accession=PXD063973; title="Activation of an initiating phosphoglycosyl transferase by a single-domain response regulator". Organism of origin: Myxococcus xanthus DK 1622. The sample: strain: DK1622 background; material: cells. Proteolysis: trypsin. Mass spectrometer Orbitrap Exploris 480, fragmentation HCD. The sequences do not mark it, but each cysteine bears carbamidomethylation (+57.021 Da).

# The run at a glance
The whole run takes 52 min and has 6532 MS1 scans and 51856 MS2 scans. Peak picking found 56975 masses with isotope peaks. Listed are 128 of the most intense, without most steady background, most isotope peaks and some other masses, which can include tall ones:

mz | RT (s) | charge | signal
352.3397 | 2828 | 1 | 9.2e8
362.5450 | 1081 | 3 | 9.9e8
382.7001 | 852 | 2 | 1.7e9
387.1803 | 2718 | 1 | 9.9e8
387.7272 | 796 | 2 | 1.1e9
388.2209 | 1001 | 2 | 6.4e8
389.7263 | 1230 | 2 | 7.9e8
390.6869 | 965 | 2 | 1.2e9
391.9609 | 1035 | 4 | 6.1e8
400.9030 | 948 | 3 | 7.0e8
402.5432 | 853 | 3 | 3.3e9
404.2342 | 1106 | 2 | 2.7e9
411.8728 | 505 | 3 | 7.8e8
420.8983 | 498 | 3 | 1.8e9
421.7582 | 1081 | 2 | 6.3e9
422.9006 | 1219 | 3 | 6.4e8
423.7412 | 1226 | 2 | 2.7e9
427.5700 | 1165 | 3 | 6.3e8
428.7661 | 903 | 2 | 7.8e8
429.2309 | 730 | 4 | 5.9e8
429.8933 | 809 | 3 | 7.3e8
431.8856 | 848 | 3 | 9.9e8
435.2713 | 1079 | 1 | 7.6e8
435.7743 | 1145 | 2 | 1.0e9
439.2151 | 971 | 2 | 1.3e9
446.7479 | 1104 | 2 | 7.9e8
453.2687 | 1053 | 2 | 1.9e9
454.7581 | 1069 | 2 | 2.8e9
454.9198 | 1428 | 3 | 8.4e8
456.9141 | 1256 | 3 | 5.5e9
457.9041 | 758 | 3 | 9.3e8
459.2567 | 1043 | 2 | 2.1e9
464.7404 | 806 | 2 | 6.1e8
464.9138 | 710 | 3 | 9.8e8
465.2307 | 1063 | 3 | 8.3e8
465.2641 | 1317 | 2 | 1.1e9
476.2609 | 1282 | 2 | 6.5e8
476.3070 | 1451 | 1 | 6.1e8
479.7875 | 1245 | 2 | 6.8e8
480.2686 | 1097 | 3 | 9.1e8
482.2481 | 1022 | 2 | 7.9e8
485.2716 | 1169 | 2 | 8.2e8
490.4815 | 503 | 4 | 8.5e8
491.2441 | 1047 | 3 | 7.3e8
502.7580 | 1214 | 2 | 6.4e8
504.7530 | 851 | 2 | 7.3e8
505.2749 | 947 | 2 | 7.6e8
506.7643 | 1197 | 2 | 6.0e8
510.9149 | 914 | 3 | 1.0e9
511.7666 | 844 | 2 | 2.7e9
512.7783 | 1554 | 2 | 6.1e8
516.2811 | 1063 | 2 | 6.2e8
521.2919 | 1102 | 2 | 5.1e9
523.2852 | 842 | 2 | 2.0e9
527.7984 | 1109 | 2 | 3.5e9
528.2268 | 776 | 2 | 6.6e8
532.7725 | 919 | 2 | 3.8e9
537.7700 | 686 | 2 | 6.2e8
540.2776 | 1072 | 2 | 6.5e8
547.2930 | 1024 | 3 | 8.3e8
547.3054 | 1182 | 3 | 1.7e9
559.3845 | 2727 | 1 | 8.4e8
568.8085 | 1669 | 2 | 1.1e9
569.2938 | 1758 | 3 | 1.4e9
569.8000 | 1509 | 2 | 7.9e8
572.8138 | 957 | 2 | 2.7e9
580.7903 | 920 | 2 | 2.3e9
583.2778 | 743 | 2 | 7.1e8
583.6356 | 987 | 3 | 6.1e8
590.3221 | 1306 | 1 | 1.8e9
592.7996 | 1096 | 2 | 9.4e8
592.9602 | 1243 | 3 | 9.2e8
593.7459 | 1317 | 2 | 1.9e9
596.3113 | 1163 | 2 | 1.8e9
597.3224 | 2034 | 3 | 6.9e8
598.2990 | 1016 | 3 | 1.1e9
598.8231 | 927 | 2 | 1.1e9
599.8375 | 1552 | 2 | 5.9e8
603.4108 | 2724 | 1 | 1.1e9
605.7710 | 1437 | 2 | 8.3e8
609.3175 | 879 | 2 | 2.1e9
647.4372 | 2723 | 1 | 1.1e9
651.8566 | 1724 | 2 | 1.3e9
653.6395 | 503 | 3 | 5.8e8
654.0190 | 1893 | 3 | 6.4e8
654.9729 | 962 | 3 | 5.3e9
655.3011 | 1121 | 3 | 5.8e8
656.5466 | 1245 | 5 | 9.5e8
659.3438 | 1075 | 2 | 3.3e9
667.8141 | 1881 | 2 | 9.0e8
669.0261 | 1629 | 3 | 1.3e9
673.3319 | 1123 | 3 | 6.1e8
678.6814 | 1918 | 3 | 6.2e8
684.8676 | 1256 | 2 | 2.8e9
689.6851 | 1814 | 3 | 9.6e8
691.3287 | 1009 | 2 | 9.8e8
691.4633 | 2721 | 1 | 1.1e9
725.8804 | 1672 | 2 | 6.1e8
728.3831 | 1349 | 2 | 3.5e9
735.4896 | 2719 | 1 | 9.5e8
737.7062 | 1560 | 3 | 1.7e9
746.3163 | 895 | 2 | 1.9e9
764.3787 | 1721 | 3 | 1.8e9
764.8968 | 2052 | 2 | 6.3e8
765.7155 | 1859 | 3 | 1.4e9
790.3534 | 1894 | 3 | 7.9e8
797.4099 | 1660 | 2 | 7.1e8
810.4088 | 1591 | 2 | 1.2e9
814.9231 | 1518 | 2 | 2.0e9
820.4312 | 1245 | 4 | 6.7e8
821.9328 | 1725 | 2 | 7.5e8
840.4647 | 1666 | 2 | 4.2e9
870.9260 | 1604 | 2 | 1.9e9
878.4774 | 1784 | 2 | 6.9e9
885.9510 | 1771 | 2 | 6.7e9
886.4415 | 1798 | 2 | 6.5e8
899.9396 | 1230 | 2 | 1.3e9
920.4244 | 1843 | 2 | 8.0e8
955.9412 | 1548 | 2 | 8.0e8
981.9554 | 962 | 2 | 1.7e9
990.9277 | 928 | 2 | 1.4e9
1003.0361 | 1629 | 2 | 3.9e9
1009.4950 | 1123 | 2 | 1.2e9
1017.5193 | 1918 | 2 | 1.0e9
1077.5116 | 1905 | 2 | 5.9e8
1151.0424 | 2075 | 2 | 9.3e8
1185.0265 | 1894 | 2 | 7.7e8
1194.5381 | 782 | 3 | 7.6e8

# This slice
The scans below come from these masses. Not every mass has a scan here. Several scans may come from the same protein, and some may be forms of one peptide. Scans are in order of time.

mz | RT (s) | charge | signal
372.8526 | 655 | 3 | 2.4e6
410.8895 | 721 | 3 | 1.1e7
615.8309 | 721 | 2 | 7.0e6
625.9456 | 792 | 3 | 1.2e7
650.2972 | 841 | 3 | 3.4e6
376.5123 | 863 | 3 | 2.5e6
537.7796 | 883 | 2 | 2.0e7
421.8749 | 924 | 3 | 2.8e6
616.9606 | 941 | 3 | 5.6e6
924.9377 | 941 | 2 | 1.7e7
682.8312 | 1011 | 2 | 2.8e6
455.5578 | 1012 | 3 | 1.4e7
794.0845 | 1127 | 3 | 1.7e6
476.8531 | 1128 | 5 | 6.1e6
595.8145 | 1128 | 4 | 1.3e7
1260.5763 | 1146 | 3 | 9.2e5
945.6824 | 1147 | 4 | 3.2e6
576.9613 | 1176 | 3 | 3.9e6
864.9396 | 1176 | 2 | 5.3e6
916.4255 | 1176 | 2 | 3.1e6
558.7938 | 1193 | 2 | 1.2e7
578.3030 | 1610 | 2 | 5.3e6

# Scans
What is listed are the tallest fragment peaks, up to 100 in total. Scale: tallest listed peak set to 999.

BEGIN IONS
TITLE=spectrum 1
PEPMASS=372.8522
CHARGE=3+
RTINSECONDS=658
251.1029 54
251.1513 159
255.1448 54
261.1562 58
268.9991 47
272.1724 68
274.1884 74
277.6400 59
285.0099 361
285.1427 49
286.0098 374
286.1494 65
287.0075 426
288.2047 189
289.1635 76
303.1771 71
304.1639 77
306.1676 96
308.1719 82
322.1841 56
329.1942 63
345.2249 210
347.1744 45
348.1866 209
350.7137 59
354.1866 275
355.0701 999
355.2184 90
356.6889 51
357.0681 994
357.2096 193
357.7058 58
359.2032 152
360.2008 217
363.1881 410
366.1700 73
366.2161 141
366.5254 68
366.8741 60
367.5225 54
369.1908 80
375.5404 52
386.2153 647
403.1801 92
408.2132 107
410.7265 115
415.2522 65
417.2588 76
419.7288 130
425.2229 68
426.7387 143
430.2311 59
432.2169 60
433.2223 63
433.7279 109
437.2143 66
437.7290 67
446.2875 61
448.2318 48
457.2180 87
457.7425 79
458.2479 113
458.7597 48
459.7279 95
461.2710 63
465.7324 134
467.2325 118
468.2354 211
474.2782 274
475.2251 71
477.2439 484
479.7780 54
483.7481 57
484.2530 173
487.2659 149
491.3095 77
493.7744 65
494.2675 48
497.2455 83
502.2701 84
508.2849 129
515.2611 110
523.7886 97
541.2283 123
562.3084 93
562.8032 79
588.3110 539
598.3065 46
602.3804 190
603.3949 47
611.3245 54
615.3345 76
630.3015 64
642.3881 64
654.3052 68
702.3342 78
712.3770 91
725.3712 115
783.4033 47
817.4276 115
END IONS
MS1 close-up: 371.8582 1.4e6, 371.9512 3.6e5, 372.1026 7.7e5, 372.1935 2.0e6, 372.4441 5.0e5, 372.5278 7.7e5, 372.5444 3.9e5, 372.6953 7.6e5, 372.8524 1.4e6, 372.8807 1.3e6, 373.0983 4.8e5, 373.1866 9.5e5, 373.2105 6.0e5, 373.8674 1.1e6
Proposed peptide: YDLHTQSPR
Estimated confidence: very high, 99%
Interpreted peaks: 588.31 -> y5+ | 477.24 -> y8++ | 363.19 -> y6++ | 354.19 -> y6-H2O++ | 468.24 -> y8-H2O++ | 359.20 -> y3+ | 487.27 -> y4+ | 419.73 -> y7++ | 410.73 -> y7-H2O++ | 725.37 -> y6+ | 272.17 -> y2+ | 286.15 -> y5-NH3++ | 255.14 -> y2-NH3+ | 251.10 -> a2+

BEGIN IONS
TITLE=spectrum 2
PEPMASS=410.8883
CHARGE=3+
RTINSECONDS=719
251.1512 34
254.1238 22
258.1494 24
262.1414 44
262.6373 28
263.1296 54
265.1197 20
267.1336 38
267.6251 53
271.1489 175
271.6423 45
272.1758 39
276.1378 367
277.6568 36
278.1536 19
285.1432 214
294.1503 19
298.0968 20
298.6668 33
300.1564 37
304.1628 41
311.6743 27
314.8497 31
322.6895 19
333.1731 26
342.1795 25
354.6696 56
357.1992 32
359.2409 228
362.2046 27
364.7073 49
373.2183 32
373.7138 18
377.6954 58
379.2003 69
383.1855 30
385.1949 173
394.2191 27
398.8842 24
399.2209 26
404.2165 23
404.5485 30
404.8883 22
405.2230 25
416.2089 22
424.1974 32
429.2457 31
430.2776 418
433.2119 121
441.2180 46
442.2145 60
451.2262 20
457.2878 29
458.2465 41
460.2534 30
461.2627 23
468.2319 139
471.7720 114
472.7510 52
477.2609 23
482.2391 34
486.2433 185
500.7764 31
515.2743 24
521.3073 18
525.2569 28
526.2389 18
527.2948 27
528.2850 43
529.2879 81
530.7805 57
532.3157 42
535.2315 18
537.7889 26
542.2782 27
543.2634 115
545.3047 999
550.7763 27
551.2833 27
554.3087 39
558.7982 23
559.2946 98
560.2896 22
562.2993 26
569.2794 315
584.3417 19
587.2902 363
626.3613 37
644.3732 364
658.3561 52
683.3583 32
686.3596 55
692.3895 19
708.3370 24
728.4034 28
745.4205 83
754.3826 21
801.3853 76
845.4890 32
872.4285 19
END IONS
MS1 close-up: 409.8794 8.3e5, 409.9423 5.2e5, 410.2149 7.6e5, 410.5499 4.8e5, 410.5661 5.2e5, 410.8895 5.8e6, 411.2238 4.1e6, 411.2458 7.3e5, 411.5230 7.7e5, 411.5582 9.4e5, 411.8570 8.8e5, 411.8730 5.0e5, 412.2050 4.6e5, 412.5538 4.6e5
Proposed peptide: RNNTTVDALAR
Estimated confidence: very high, 99%
Interpreted peaks: 545.30 -> y5+ | 430.28 -> y4+ | 644.37 -> y6+ | 587.29 -> b5+ | 569.28 -> b5-H2O+ | 359.24 -> y3+ | 285.14 -> b5-H2O++ | 486.24 -> b4+ | 271.15 -> b2+ | 385.19 -> b3+ | 468.23 -> b4-H2O+ | 559.29 -> a5+ | 745.42 -> y7+ | 801.39 -> b7+ | 686.36 -> b6+ | 458.25 -> a4+ | 300.16 -> int DAL | 626.36 -> y6-H2O+ | 357.20 -> a3+ | 373.22 -> y7++ | 527.29 -> y5-H2O+ | 405.22 -> prec-H2O+++ isotope | 254.12 -> b2-NH3+ | 404.89 -> prec-H2O+++ | 872.43 -> b8+ | 322.69 -> y6++ | 294.15 -> b5++

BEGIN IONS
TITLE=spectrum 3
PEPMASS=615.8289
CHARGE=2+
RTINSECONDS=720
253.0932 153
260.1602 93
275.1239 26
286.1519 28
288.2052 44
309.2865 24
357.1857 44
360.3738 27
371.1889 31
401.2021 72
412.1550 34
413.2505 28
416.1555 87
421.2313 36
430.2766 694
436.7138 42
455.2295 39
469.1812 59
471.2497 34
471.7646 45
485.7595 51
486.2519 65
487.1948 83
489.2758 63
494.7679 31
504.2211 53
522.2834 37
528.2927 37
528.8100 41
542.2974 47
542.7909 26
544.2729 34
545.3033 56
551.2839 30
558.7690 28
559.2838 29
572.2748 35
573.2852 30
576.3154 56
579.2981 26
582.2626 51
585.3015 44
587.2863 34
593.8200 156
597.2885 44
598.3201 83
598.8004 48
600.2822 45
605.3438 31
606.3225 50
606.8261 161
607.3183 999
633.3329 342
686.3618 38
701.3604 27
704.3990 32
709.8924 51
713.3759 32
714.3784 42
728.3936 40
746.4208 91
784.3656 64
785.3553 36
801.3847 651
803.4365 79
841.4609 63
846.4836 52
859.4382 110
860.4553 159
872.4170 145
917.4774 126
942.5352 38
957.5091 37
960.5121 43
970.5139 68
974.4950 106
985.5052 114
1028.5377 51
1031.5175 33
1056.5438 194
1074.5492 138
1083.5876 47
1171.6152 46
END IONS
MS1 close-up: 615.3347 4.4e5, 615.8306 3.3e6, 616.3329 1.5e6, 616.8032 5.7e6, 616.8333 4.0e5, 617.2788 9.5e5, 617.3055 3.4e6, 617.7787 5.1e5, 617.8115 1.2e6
The same neutral mass as scan 2, in a different charge state and at about the same time. The peaks in common include scan 2's b5+, b6+, b7+, b8+, y4+ and y5+.
Proposed peptide: RNNTTVDALAR
Estimated confidence: very high, 99%
Interpreted peaks: 607.32 -> prec-NH3++ | 430.28 -> y4+ | 801.38 -> b7+ | 1056.54 -> b10+ | 606.83 -> prec-H2O++ | 872.42 -> b8+ | 1074.55 -> y10+ | 985.51 -> b9+ | 401.20 -> b7++ | 784.37 -> b7-NH3+ | 545.30 -> y5+ | 960.51 -> y9+ | 436.71 -> b8++ | 728.39 -> y7-NH3+ | 686.36 -> b6+ | 957.51 -> a9+ | 587.29 -> b5+ | 413.25 -> y4-NH3+

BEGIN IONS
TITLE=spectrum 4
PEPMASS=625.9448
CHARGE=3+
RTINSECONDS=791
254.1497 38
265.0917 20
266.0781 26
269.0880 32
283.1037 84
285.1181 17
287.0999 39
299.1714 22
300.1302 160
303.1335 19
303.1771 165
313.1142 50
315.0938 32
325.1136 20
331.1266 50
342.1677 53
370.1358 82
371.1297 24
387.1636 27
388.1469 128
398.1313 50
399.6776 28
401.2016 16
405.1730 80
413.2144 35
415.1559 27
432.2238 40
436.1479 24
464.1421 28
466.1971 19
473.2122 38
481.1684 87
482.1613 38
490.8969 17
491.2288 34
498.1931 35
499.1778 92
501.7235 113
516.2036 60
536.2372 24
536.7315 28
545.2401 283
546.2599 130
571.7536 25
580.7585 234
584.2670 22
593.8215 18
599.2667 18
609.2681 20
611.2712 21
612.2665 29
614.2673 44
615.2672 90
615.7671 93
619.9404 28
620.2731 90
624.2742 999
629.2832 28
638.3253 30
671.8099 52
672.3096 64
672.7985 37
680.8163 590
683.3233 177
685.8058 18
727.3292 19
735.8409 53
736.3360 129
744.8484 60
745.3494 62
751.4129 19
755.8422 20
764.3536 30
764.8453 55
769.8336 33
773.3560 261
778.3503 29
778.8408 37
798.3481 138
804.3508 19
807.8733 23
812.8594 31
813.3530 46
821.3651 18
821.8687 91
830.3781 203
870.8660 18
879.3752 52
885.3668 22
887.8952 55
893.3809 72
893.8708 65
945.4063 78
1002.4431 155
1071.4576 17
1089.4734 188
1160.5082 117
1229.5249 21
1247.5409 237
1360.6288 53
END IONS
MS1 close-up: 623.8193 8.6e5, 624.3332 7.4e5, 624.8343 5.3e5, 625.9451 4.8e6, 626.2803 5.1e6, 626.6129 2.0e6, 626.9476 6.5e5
Proposed peptide: TDNGQISASGFDHNEQR
Estimated confidence: very high, 99%
Interpreted peaks: 624.27 -> y11++ | 680.82 -> y12++ | 545.24 -> y9++ | 773.36 -> y14++ | 1247.54 -> y11+ | 580.76 -> y10++ | 830.38 -> y15++ | 1089.47 -> y9+ | 683.32 -> y5+ | 303.18 -> y2+ | 300.13 -> int NGQ | 1002.44 -> y8+ | 798.35 -> y6+ | 546.26 -> y4+ | 736.34 -> y13-NH3++ | 388.15 -> b4+ | 1160.51 -> y10+ | 501.72 -> y8++ | 615.77 -> y11-NH3++ | 499.18 -> b5-NH3+ | 821.87 -> y15-NH3++ | 615.27 -> y11-H2O++ | 620.27 -> prec-NH3+++ | 370.14 -> b4-H2O+ | 945.41 -> y7+ | 672.31 -> y12-NH3++ | 745.35 -> y13++ isotope | 744.85 -> y13++ | 516.20 -> b5+ | 887.90 -> y16++ | 764.85 -> y14-NH3++ | 1360.63 -> y12+ | 342.17 -> y5++ | 735.84 -> y13-H2O++ | 879.38 -> y16-NH3++ | 671.81 -> y12-H2O++ | 313.11 -> b3-H2O+ | 331.13 -> b3+ | 432.22 -> y3+ | 287.10 -> int DNG | 473.21 -> y7++ | 413.21 -> int NGQI | 498.19 -> b5-H2O+ | 764.35 -> y14-H2O++ | 612.27 -> b6-NH3+ | 399.68 -> y6++ | 629.28 -> b6+ | 536.73 -> y9-NH3++ | 619.94 -> prec-H2O+++ | 415.16 -> int DNGQ | 571.75 -> y10-H2O++ | 536.24 -> y9-H2O++ | 299.17 -> int GQI | 1229.52 -> y11-H2O+ | 611.27 -> b6-H2O+ | 303.13 -> a3+ | 821.37 -> y15-H2O++ | 1071.46 -> y9-H2O+

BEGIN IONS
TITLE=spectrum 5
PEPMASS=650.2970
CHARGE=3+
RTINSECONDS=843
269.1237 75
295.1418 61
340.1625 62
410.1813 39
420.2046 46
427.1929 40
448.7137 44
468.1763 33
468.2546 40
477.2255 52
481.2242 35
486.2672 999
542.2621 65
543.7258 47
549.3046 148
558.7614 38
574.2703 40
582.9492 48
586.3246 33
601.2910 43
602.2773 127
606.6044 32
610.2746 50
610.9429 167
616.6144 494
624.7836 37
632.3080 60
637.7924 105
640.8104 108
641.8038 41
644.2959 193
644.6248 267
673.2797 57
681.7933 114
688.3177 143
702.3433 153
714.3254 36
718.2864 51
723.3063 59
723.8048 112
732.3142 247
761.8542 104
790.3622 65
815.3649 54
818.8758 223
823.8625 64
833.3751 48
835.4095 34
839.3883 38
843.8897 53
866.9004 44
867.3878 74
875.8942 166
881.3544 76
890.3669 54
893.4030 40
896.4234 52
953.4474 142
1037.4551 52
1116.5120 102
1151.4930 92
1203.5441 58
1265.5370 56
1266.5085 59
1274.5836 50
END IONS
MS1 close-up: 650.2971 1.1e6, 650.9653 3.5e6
Proposed peptide: TPNGGFTASYGGHTDPGNAK
Estimated confidence: very high, 99%
Interpreted peaks: 486.27 -> y5+ | 616.61 -> y19+++ | 644.62 -> prec-NH3+++ | 732.31 -> b15++ | 818.88 -> y17++ | 644.30 -> prec-H2O+++ | 875.89 -> y18++ | 702.34 -> y7+ | 688.32 -> y14++ | 953.45 -> y10+ | 602.28 -> y12++ | 723.80 -> b15-NH3++ | 637.79 -> y13++ | 761.85 -> y15++ | 1116.51 -> y11+ | 269.12 -> int PNG | 867.39 -> y18-NH3++ | 790.36 -> y16++ | 340.16 -> int PGNA | 295.14 -> b3-H2O+ | 723.31 -> b15-H2O++ | 1203.54 -> y12+ | 815.36 -> b9-H2O+ | 477.23 -> y10++ | 896.42 -> y9+ | 1274.58 -> y13+ | 833.38 -> b9+ | 420.20 -> y8++ | 866.90 -> y18-H2O++ | 448.71 -> y9++ | 601.29 -> y6+ | 574.27 -> b6+ | 427.19 -> b5+ | 558.76 -> y11++

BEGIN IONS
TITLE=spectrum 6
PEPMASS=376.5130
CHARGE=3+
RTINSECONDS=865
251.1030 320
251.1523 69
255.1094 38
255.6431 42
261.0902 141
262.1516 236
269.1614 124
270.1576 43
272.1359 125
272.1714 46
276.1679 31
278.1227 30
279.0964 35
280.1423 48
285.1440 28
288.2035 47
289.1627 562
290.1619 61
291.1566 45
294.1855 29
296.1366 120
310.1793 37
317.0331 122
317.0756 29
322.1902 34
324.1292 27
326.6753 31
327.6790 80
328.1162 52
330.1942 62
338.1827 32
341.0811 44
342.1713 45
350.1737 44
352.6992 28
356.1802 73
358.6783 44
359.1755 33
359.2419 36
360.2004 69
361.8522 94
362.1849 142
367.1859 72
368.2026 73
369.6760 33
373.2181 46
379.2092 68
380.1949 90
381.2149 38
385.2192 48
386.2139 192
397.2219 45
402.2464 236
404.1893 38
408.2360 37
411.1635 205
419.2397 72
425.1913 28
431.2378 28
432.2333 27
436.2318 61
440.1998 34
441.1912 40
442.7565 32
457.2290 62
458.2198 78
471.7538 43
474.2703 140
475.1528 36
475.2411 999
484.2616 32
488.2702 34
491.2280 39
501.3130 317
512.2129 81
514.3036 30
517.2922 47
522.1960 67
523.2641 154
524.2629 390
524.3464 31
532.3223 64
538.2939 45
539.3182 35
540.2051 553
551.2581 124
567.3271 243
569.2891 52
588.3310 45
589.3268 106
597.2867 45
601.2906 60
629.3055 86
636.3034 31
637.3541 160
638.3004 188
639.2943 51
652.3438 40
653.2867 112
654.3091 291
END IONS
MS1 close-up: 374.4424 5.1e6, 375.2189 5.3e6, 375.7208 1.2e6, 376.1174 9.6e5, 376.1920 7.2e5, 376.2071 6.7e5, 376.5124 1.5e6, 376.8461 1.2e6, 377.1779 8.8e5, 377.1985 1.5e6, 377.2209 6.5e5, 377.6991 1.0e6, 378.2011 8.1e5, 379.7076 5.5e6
Proposed peptide: SHADEIWNR
Estimated confidence: very high, 98%
Interpreted peaks: 475.24 -> y3+ | 289.16 -> y2+ | 540.21 -> b5+ | 411.16 -> b4+ | 272.14 -> y2-NH3+ | 296.14 -> b3+ | 653.29 -> b6+ | 512.21 -> a5+ | 458.22 -> y3-NH3+ | 522.20 -> b5-H2O+ | 457.23 -> y3-H2O+ | 588.33 -> y4+ | 278.12 -> b3-H2O+ | 324.13 -> int HAD

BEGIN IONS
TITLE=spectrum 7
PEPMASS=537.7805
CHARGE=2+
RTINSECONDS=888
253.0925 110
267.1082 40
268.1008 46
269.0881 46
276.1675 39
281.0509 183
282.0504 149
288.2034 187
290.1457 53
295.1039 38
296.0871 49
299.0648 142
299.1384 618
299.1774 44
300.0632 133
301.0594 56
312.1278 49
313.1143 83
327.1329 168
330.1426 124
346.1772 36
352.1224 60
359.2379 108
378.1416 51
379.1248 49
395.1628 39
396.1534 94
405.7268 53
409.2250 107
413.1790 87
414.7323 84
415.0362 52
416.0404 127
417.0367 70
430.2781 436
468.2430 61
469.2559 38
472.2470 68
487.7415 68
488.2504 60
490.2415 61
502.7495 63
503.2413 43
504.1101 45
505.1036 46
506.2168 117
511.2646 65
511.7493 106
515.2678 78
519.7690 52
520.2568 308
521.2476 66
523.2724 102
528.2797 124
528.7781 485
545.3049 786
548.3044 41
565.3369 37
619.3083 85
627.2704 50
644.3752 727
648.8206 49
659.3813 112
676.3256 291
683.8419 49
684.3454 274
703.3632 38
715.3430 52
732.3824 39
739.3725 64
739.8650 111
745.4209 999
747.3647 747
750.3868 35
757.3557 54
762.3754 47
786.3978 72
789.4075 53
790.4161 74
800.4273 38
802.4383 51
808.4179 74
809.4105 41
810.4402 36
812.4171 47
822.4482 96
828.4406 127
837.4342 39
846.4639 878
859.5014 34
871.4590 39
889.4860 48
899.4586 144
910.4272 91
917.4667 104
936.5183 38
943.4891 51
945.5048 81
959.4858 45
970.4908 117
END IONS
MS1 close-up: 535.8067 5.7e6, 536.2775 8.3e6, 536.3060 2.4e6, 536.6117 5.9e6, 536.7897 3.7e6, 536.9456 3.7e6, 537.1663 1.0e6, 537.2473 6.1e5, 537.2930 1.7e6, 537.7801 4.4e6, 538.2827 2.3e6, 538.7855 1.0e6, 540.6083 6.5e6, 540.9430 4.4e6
Compared with scan 2, this peptide measures about 156.10 Da lighter. Shared peaks include scan 2's y3+, y4+, y5+, y6+ and y7+. Shifted by that mass: scan 2's b4+ to 330.14 (b3+ here).
Proposed peptide: NNTTVDALAR
Estimated confidence: very high, 99%
Interpreted peaks: 745.42 -> y7+ | 846.46 -> y8+ | 545.30 -> y5+ | 644.38 -> y6+ | 528.78 -> prec-H2O++ | 430.28 -> y4+ | 528.28 -> y5-NH3+ | 330.14 -> b3+ | 359.24 -> y3+ | 413.18 -> b4-H2O+ | 414.73 -> y8-H2O++ | 313.11 -> b3-NH3+ | 472.25 -> y9-NH3++ | 943.49 -> y9-NH3+ | 627.27 -> b6-H2O+ | 312.13 -> b3-H2O+
Further peaks fit a co-eluting peptide: YYAGLSEDR (2+, m/z 537.25): 290.15 -> y2+ | 327.13 -> b2+ | 619.31 -> y5+ | 676.33 -> y6+ | 747.36 -> y7+ | 910.43 -> y8+

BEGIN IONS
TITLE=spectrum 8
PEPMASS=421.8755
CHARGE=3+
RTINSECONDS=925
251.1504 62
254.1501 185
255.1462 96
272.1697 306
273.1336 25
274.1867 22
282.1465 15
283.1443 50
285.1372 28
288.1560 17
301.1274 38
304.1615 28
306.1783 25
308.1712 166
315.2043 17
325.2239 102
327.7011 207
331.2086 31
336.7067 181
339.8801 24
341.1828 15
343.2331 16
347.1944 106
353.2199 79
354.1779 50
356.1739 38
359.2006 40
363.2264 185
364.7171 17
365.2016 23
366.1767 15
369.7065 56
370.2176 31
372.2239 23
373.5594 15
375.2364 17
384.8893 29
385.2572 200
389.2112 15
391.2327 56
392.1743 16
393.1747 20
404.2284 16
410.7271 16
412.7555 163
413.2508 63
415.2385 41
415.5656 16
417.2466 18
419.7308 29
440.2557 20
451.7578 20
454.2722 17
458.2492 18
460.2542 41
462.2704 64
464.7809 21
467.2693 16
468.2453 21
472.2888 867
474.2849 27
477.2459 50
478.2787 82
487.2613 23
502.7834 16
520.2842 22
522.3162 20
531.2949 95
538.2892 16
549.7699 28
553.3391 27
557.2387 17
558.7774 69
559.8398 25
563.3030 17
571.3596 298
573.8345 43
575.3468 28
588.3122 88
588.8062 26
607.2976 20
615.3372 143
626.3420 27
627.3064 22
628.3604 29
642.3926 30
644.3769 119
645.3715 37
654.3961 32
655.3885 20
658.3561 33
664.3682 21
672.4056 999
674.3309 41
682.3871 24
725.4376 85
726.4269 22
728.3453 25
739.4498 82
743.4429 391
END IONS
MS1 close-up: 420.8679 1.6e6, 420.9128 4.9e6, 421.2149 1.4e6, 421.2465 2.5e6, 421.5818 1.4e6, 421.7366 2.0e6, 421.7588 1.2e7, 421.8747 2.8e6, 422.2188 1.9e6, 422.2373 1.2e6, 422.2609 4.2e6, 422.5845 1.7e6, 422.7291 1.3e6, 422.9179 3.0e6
Compared with scan 1, this peptide measures about 147.07 Da heavier. Shared peaks include scan 1's y2+, y3+, y4+, y5+, y7++ and y8++.
Proposed peptide: FYDLHTQSPR
Estimated confidence: high, 85%
Other contenders: something unlisted - very low, 15%
Interpreted peaks: 272.17 -> y2+ | 255.15 -> y2-NH3+ | 588.31 -> y5+ | 558.78 -> y9++ | 283.14 -> a2+ | 477.25 -> y8++ | 354.18 -> y6-H2O++ | 359.20 -> y3+ | 419.73 -> y7++ | 549.77 -> y9-H2O++ | 487.26 -> y4+ | 468.25 -> y8-H2O++ | 410.73 -> y7-H2O++

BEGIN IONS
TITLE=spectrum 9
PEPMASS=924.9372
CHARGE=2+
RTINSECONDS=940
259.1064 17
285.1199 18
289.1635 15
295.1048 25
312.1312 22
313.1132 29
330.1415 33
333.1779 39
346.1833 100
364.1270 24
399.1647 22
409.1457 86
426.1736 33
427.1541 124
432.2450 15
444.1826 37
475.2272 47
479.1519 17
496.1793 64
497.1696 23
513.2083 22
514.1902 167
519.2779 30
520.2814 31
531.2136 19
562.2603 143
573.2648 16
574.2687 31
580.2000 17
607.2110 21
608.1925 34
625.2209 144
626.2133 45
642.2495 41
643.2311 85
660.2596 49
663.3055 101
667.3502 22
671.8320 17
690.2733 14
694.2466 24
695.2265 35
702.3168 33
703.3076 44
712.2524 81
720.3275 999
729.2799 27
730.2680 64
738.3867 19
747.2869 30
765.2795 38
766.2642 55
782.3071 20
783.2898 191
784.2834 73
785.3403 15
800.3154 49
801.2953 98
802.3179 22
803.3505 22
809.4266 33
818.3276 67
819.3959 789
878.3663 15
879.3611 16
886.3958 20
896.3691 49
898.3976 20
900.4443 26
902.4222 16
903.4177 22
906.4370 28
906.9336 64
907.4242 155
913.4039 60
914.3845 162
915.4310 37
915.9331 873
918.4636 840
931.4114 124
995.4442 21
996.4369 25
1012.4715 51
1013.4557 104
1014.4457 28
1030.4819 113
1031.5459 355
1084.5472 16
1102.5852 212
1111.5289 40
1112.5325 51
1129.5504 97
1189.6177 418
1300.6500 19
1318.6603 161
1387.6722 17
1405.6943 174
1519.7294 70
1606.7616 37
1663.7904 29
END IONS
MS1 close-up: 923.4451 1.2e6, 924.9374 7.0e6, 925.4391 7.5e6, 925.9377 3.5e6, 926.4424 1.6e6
Proposed peptide: QGGSNSESAIVVGTSEGNR
Estimated confidence: very high, 99%
Interpreted peaks: 720.33 -> y7+ | 915.93 -> prec-H2O++ | 918.46 -> y9+ | 819.40 -> y8+ | 1189.62 -> y12+ | 1031.55 -> y10+ | 1102.59 -> y11+ | 1405.69 -> y14+ | 514.19 -> b6-NH3+ | 914.38 -> b10-NH3+ | 1318.66 -> y13+ | 562.26 -> y5+ | 931.41 -> b10+ | 427.15 -> b5-NH3+ | 1030.48 -> b11+ | 1013.46 -> b11-NH3+ | 663.31 -> y6+ | 346.18 -> y3+ | 801.30 -> b9-NH3+ | 1129.55 -> b12+ | 643.23 -> b7-NH3+ | 1519.73 -> y15+ | 818.33 -> b9+ | 730.27 -> b8-NH3+ | 913.40 -> b10-H2O+ | 1012.47 -> b11-H2O+ | 1112.53 -> b12-NH3+ | 800.32 -> b9-H2O+ | 660.26 -> b7+ | 475.23 -> y4+ | 703.31 -> y7-NH3+ | 642.25 -> b7-H2O+ | 1111.53 -> b12-H2O+ | 444.18 -> b5+ | 1606.76 -> y16+ | 702.32 -> y7-H2O+ | 426.17 -> b5-H2O+ | 330.14 -> b4+ | 747.29 -> b8+ | 313.11 -> b4-NH3+ | 1663.79 -> y17+ | 729.28 -> b8-H2O+ | 903.42 -> a10+ | 513.21 -> b6-H2O+ | 312.13 -> b4-H2O+ | 1300.65 -> y13-H2O+ | 531.21 -> b6+ | 1387.67 -> y14-H2O+ | 259.11 -> int GSN | 289.16 -> y2+

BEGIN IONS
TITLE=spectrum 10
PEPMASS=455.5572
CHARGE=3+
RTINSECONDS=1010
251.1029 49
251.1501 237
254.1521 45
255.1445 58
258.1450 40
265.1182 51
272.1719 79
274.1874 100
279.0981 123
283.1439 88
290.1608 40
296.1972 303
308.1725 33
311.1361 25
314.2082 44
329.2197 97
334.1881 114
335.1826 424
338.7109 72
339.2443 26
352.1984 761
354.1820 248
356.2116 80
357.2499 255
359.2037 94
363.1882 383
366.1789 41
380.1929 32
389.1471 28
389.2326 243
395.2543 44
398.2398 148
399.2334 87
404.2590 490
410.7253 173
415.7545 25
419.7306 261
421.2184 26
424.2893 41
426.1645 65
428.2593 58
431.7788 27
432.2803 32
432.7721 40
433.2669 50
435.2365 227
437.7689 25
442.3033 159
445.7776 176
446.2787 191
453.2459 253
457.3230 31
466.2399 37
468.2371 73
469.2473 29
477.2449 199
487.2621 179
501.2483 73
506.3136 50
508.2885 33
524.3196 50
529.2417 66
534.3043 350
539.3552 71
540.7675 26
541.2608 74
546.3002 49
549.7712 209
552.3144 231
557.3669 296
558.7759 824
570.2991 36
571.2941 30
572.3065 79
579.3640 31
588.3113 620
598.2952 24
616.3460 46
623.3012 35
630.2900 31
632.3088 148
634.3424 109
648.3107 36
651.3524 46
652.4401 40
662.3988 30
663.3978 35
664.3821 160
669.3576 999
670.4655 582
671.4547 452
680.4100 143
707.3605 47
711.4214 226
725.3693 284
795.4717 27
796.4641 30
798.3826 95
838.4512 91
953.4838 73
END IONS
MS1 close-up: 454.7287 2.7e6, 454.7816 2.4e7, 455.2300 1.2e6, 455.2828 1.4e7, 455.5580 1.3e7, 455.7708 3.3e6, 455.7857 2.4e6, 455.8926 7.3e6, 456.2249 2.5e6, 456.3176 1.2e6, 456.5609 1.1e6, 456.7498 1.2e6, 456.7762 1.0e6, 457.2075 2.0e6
Compared with scan 8, the neutral mass is about 101.05 Da heavier. The peaks in common include scan 8's y2+, y3+, y4+, y5+, y7++, y8++ and y9++.
Proposed peptide: TFYDLHTQSPR
Estimated confidence: very high, 99%
Interpreted peaks: 558.78 -> y9++ | 352.20 -> int LHT | 588.31 -> y5+ | 363.19 -> y6++ | 725.37 -> y6+ | 419.73 -> y7++ | 354.18 -> y6-H2O++ | 549.77 -> y9-H2O++ | 477.24 -> y8++ | 487.26 -> y4+ | 410.73 -> y7-H2O++ | 632.31 -> y10++ | 334.19 -> int LHT-H2O | 359.20 -> y3+ | 838.45 -> y7+ | 272.17 -> y2+ | 953.48 -> y8+ | 468.24 -> y8-H2O++ | 529.24 -> int YDLH | 426.16 -> int FYD | 255.14 -> y2-NH3+ | 707.36 -> y6-H2O+ | 366.18 -> int DLH | 570.30 -> y5-H2O+ | 623.30 -> y10-H2O++ | 469.25 -> y4-H2O+

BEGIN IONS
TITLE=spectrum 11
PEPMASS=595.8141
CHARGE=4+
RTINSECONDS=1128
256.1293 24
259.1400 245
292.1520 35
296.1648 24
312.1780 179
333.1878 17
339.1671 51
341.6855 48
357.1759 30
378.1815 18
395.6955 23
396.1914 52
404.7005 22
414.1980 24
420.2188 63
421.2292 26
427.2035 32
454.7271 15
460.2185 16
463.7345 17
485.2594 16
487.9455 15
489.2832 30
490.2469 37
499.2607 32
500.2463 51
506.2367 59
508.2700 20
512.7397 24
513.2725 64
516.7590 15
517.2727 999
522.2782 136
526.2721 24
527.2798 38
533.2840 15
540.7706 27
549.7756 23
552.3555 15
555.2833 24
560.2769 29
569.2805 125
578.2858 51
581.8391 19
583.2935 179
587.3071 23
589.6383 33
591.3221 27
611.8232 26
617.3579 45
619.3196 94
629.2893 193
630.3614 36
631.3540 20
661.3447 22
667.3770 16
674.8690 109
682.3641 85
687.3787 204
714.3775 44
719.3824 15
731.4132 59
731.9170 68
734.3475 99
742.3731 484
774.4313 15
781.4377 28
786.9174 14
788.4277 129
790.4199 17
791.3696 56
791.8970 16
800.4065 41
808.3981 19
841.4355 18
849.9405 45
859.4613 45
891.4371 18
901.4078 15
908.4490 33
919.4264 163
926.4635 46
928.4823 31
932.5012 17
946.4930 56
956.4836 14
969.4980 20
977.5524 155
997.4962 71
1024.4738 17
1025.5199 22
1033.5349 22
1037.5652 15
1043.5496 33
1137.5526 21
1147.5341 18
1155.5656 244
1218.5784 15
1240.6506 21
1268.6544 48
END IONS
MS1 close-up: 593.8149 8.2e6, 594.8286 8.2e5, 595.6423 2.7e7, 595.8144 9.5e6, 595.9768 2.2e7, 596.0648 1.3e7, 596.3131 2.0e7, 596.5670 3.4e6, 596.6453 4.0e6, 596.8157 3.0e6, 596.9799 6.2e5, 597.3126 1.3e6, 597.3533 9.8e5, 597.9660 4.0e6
Proposed peptide: GREYIDGQLDAGKPVVVGVDHR
Estimated confidence: very high, 99%
Interpreted peaks: 629.29 -> b12-H2O++ | 312.18 -> y2+ | 583.29 -> y5+ | 919.43 -> b8+ | 977.55 -> y9+ | 674.87 -> y13++ | 734.35 -> b6+ | 619.32 -> b5+ | 682.36 -> y6+ | 731.92 -> y14++ isotope | 731.41 -> y14++ | 506.24 -> b4+ | 791.37 -> b7+ | 396.19 -> b7++ | 341.69 -> y6++ | 617.36 -> y12++ | 849.94 -> b16++ | 800.41 -> b15++ | 292.15 -> y5++ | 427.20 -> y3+ | 357.18 -> int QLD | 489.28 -> y9++ | 781.44 -> y7+ | 591.32 -> a5+ | 526.27 -> y4+ | 414.20 -> int IDGQ | 508.27 -> y4-H2O+ | 581.84 -> y11++ | 1147.53 -> b10+ | 891.44 -> a8+ | 841.44 -> b16-NH3++ | 460.22 -> b8++ | 791.90 -> b15-NH3++ | 516.76 -> b9++ | 487.95 -> y14+++ | 901.41 -> b8-H2O+ | 1218.58 -> b11+
Further peaks fit a co-eluting peptide: SATGTLQQVMR (2+, m/z 596.31): 533.28 -> y4+ | 661.34 -> y5+ | 774.43 -> y6+ | 932.50 -> y8+

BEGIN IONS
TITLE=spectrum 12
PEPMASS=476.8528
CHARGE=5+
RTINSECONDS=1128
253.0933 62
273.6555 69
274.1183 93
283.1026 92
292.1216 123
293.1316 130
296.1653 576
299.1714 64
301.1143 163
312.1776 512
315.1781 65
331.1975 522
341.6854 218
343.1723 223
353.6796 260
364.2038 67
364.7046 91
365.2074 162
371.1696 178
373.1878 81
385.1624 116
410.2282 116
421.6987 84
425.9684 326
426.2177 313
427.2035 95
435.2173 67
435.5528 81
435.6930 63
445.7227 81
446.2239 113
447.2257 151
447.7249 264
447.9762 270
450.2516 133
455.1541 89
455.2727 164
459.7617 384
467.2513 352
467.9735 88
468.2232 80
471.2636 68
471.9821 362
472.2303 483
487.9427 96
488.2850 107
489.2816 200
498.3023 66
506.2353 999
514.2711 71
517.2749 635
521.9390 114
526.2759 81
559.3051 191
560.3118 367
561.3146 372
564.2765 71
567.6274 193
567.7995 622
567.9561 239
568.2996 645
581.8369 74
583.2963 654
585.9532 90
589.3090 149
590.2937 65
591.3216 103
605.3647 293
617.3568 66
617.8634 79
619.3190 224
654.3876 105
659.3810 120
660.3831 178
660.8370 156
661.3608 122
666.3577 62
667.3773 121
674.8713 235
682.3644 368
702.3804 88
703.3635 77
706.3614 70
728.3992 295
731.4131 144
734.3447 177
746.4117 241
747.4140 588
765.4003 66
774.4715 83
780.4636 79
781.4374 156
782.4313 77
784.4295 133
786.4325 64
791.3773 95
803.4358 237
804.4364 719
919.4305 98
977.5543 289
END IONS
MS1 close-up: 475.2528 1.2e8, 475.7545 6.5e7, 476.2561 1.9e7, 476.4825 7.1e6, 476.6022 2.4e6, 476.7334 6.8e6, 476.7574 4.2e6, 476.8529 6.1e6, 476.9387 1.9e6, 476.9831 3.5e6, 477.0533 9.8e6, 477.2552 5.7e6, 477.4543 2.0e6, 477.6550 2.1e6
The same neutral mass as scan 11, at another charge and at about the same time. Recurring here: that scan's y7+, y9+, y9++, y11++, y12++, y13++, y14++ and y14+++.
Proposed peptide: GREYIDGQLDAGKPVVVGVDHR
Estimated confidence: very high, 99%
Interpreted peaks: 506.24 -> b4+ | 583.30 -> y5+ | 312.18 -> y2+ | 682.36 -> y6+ | 977.55 -> y9+ | 674.87 -> y13++ | 619.32 -> b5+ | 343.17 -> b3+ | 341.69 -> y6++ | 489.28 -> y9++ | 734.34 -> b6+ | 301.11 -> int DGQ | 781.44 -> y7+ | 731.41 -> y14++ | 450.25 -> y13+++ | 591.32 -> a5+ | 919.43 -> b8+ | 487.94 -> y14+++ | 427.20 -> y3+ | 791.38 -> b7+ | 526.28 -> y4+ | 617.86 -> y12++ isotope | 581.84 -> y11++ | 617.36 -> y12++ | 315.18 -> a3+ | 786.43 -> y15-H2O++ | 299.17 -> int GQL | 666.36 -> y13-NH3++

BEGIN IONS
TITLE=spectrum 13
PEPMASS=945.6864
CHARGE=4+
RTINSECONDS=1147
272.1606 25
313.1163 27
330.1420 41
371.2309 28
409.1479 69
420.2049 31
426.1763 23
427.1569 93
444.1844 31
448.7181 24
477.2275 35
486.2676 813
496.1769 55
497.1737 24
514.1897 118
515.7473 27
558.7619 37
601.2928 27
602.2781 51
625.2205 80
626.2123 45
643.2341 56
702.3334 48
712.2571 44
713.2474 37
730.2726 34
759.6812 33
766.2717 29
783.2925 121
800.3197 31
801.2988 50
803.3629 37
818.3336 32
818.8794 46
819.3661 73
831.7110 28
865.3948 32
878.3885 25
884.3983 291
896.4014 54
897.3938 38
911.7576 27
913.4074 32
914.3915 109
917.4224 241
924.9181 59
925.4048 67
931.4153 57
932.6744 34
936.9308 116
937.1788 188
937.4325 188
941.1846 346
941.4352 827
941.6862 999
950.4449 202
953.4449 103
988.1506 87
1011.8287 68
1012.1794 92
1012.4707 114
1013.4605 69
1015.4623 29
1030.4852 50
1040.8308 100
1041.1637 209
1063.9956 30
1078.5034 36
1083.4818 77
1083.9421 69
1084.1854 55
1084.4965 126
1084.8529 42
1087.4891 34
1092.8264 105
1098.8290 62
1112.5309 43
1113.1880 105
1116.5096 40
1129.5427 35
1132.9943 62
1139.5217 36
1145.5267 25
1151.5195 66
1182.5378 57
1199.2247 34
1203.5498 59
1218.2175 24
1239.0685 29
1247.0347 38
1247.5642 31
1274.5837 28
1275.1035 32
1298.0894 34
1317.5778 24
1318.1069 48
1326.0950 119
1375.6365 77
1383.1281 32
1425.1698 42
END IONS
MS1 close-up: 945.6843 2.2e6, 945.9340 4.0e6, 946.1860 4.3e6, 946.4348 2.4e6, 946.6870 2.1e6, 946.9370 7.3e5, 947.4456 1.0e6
Compared with scan 5, this peptide measures about 1830.85 Da heavier. Shared peaks include scan 5's y10+, y10++, y11+, y11++, y12+, y12++, y13+ and y17++.
Proposed peptide: QGGSNSESAIVVGTSEGNRTPN[Deamidated]GGFTASYGGHTDPGNAK
Estimated confidence: high, 85%
Other contenders: something unlisted - very low, 15%
Interpreted peaks: 941.69 -> prec-NH3++++ isotope | 941.44 -> prec-NH3++++ | 486.27 -> y5+ | 941.18 -> prec-H2O++++ | 884.40 -> y27+++ | 917.42 -> y28+++ | 1041.16 -> y32+++ isotope | 950.44 -> y29+++ | 1326.10 -> y27++ | 514.19 -> b6-NH3+ | 1012.47 -> b11-H2O+ | 914.39 -> b10-NH3+ | 953.44 -> y10+ | 1040.83 -> y32+++ | 427.16 -> b5-NH3+ | 988.15 -> y30+++ | 1375.64 -> y14+ | 1013.46 -> b11-NH3+ | 1011.83 -> y31+++ | 1098.83 -> b34+++ | 924.92 -> y19++ | 1203.55 -> y12+ | 931.42 -> b10+ | 643.23 -> b7-NH3+ | 602.28 -> y12++ | 801.30 -> b9-NH3+ | 1030.49 -> b11+ | 702.33 -> y7+ | 818.88 -> y17++ | 1112.53 -> b12-NH3+ | 1425.17 -> y29++ | 330.14 -> b4+ | 1116.51 -> y11+ | 558.76 -> y11++ | 1129.54 -> b12+ | 477.23 -> y10++ | 730.27 -> b8-NH3+ | 759.68 -> y23+++ | 818.33 -> b9+ | 913.41 -> b10-H2O+ | 865.39 -> y26+++ | 420.20 -> y8++ | 444.18 -> b5+ | 800.32 -> b9-H2O+ | 1064.00 -> b22-NH3++ | 371.23 -> int SAIV | 1274.58 -> y13+ | 831.71 -> y25+++ | 313.12 -> b4-NH3+ | 601.29 -> y6+ | 272.16 -> int SAI | 1317.58 -> y27-NH3++ | 448.72 -> y9++ | 426.18 -> b5-H2O+

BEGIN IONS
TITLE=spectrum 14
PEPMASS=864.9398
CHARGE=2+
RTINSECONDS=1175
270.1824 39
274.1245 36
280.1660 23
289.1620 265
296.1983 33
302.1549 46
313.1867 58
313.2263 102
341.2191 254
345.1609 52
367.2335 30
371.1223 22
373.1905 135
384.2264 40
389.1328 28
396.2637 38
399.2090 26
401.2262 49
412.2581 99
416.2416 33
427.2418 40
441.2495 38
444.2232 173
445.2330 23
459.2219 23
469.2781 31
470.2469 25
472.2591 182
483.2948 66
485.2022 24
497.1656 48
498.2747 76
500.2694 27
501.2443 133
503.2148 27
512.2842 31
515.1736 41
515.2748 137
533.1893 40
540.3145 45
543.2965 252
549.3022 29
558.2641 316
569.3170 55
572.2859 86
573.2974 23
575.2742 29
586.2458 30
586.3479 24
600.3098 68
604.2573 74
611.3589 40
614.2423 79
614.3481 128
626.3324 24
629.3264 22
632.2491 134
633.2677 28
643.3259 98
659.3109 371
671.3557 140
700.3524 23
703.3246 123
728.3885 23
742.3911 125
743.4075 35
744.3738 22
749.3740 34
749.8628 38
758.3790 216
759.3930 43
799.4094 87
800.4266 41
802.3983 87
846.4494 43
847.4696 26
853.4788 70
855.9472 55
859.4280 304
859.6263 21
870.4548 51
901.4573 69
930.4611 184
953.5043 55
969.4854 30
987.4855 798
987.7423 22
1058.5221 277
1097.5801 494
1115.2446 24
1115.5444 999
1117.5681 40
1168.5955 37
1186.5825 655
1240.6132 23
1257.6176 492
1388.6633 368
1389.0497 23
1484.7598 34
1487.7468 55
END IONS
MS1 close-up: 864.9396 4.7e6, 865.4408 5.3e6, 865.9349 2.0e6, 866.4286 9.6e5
Proposed peptide: AAVVMAAGAGATVTGPDNR
Estimated confidence: very high, 99%
Interpreted peaks: 1115.54 -> y12+ | 987.49 -> y10+ | 1186.58 -> y13+ | 1257.62 -> y14+ | 659.31 -> y6+ | 1388.66 -> y15+ | 558.26 -> y5+ | 859.43 -> y8+ | 1058.52 -> y11+ | 289.16 -> y2+ | 341.22 -> b4+ | 543.30 -> b6+ | 758.38 -> y7+ | 930.46 -> y9+ | 472.26 -> b5+ | 671.36 -> b8+ | 373.19 -> int VMAA | 501.24 -> y4+ | 742.39 -> b9+ | 313.23 -> a4+ | 799.41 -> b10+ | 870.45 -> b11+ | 302.15 -> int VMA | 270.18 -> int AVV | 274.12 -> int MAA | 744.37 -> y16++

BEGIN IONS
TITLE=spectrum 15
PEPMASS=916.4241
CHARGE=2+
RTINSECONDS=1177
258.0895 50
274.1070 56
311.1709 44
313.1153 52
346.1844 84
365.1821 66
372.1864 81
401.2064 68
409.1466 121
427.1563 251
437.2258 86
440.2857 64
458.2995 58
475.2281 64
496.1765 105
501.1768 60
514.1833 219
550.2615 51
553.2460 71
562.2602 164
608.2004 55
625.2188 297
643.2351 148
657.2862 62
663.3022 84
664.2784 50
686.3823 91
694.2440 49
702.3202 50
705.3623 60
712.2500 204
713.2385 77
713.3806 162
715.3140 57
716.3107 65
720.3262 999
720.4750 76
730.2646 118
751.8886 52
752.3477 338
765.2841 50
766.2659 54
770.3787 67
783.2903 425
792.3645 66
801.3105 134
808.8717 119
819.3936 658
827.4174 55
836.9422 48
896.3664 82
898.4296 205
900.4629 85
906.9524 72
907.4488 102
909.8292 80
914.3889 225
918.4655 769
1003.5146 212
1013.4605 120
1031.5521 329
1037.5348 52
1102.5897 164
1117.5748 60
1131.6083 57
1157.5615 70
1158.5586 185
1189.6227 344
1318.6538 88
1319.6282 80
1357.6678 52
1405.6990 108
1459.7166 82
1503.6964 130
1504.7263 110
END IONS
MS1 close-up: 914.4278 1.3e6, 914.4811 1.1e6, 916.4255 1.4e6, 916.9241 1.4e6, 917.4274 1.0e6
Relative to scan 9, the neutral mass is about 17.03 Da lighter. Shared peaks include that scan's y7+, y8+, y9+, y10+, y11+, y12+, y13+ and y14+. Moved by the same mass: that scan's b4+ to 313.12, b5+ to 427.16, b7+ to 643.24, b8+ to 730.26, b9+ to 801.31.
Proposed peptide: [Gln->pyro-Glu]-QGGSNSESAIVVGTSEGNR
Estimated confidence: very high, 99%
Interpreted peaks: 720.33 -> y7+ | 918.47 -> y9+ | 819.39 -> y8+ | 783.29 -> b9-H2O+ | 1189.62 -> y12+ | 1031.55 -> y10+ | 625.22 -> b7-H2O+ | 427.16 -> b5+ | 914.39 -> b10+ | 712.25 -> b8-H2O+ | 562.26 -> y5+ | 1102.59 -> y11+ | 643.24 -> b7+ | 801.31 -> b9+ | 409.15 -> b5-H2O+ | 1013.46 -> b11+ | 730.26 -> b8+ | 1405.70 -> y14+ | 496.18 -> b6-H2O+ | 1318.65 -> y13+ | 900.46 -> y9-H2O+ | 346.18 -> y3+ | 663.30 -> y6+ | 713.24 -> b8-NH3+ | 401.21 -> int ESAI | 475.23 -> y4+ | 313.12 -> b4+ | 702.32 -> y7-H2O+

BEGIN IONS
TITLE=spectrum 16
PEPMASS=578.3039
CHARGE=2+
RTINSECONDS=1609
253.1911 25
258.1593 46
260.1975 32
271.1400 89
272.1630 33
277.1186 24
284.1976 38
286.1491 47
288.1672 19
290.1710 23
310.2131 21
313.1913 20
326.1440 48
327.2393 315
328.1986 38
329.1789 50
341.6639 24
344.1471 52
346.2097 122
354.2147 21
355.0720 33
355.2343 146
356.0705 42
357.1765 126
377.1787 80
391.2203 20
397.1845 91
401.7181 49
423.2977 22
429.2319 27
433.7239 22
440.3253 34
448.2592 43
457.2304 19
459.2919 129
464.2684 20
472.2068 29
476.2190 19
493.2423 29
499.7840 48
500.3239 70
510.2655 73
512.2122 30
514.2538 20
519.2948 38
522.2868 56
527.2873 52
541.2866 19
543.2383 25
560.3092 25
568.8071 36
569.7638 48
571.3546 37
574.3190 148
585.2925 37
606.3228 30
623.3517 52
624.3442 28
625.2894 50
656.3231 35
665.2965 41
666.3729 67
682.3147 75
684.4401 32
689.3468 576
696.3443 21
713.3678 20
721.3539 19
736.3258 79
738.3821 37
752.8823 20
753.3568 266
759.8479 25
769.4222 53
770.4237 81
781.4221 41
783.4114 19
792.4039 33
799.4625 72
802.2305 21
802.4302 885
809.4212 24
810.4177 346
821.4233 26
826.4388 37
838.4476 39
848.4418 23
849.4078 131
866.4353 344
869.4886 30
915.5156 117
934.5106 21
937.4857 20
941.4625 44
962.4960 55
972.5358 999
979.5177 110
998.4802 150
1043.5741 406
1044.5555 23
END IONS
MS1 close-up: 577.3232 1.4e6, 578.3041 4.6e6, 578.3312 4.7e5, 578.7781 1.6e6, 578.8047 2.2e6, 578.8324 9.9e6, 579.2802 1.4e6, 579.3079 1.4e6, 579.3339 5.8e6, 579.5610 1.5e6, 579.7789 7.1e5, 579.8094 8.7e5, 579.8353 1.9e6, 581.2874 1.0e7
Proposed peptide: AGLDPNNALLAS
Estimated confidence: moderate, 80%
Other contenders: something unlisted - very low, 20%
Interpreted peaks: 866.44 -> b9+ | 753.36 -> b8+ | 849.41 -> b9-NH3+ | 357.18 -> b4+ | 979.52 -> b10+ | 736.33 -> b8-NH3+ | 682.31 -> b7+ | 962.50 -> b10-NH3+ | 329.18 -> a4+ | 781.42 -> y8-H2O+ | 272.16 -> y3-H2O+ | 290.17 -> y3+

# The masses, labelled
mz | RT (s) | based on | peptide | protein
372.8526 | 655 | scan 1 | YDLHTQSPR | LysM domain protein (Q1DEU1)
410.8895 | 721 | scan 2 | RNNTTVDALAR | LysM domain protein (Q1DEU1)
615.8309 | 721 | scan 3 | RNNTTVDALAR | LysM domain protein (Q1DEU1)
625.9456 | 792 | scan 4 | TDNGQISASGFDHNEQR | LysM domain protein (Q1DEU1)
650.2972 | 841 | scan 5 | TPNGGFTASYGGHTDPGNAK | LysM domain protein (Q1DEU1)
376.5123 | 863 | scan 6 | SHADEIWNR | LysM domain protein (Q1DEU1)
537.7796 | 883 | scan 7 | NNTTVDALAR | LysM domain protein (Q1DEU1)
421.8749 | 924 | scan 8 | FYDLHTQSPR | LysM domain protein (Q1DEU1)
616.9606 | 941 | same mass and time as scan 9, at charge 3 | QGGSNSESAIVVGTSEGNR | LysM domain protein (Q1DEU1)
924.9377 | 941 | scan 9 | QGGSNSESAIVVGTSEGNR | LysM domain protein (Q1DEU1)
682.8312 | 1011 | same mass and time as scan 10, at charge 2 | TFYDLHTQSPR | LysM domain protein (Q1DEU1)
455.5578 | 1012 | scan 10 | TFYDLHTQSPR | LysM domain protein (Q1DEU1)
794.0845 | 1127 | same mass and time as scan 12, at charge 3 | GREYIDGQLDAGKPVVVGVDHR | LysM domain protein (Q1DEU1)
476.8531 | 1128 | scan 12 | GREYIDGQLDAGKPVVVGVDHR | LysM domain protein (Q1DEU1)
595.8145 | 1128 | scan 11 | GREYIDGQLDAGKPVVVGVDHR | LysM domain protein (Q1DEU1)
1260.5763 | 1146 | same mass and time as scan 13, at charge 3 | QGGSNSESAIVVGTSEGNRTPN[Deamidated]GGFTASYGGHTDPGNAK | LysM domain protein (Q1DEU1)
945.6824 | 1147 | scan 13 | QGGSNSESAIVVGTSEGNRTPN[Deamidated]GGFTASYGGHTDPGNAK | LysM domain protein (Q1DEU1)
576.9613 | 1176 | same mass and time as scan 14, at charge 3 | AAVVMAAGAGATVTGPDNR | LysM domain protein (Q1DEU1)
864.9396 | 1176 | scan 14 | AAVVMAAGAGATVTGPDNR | LysM domain protein (Q1DEU1)
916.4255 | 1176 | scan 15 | [Gln->pyro-Glu]-QGGSNSESAIVVGTSEGNR | LysM domain protein (Q1DEU1)
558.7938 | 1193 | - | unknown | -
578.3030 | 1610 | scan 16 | AGLDPNNALLAS (uncertain) | LysM domain protein (Q1DEU1), if the peptide is right

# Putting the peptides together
- Scans 1, 2, 3, 4, 5, 6, 7, 8, 9, 10, 11, 12, 13, 14 and 15: 12 peptides of LysM domain protein (MXAN_0563, Q1DEU1). These scans cover residues 21-31, 119-157, 174-182, 210-220, 255-271, 391-409 and 432-453 of its 539 residues. Scan 16 may belong here too.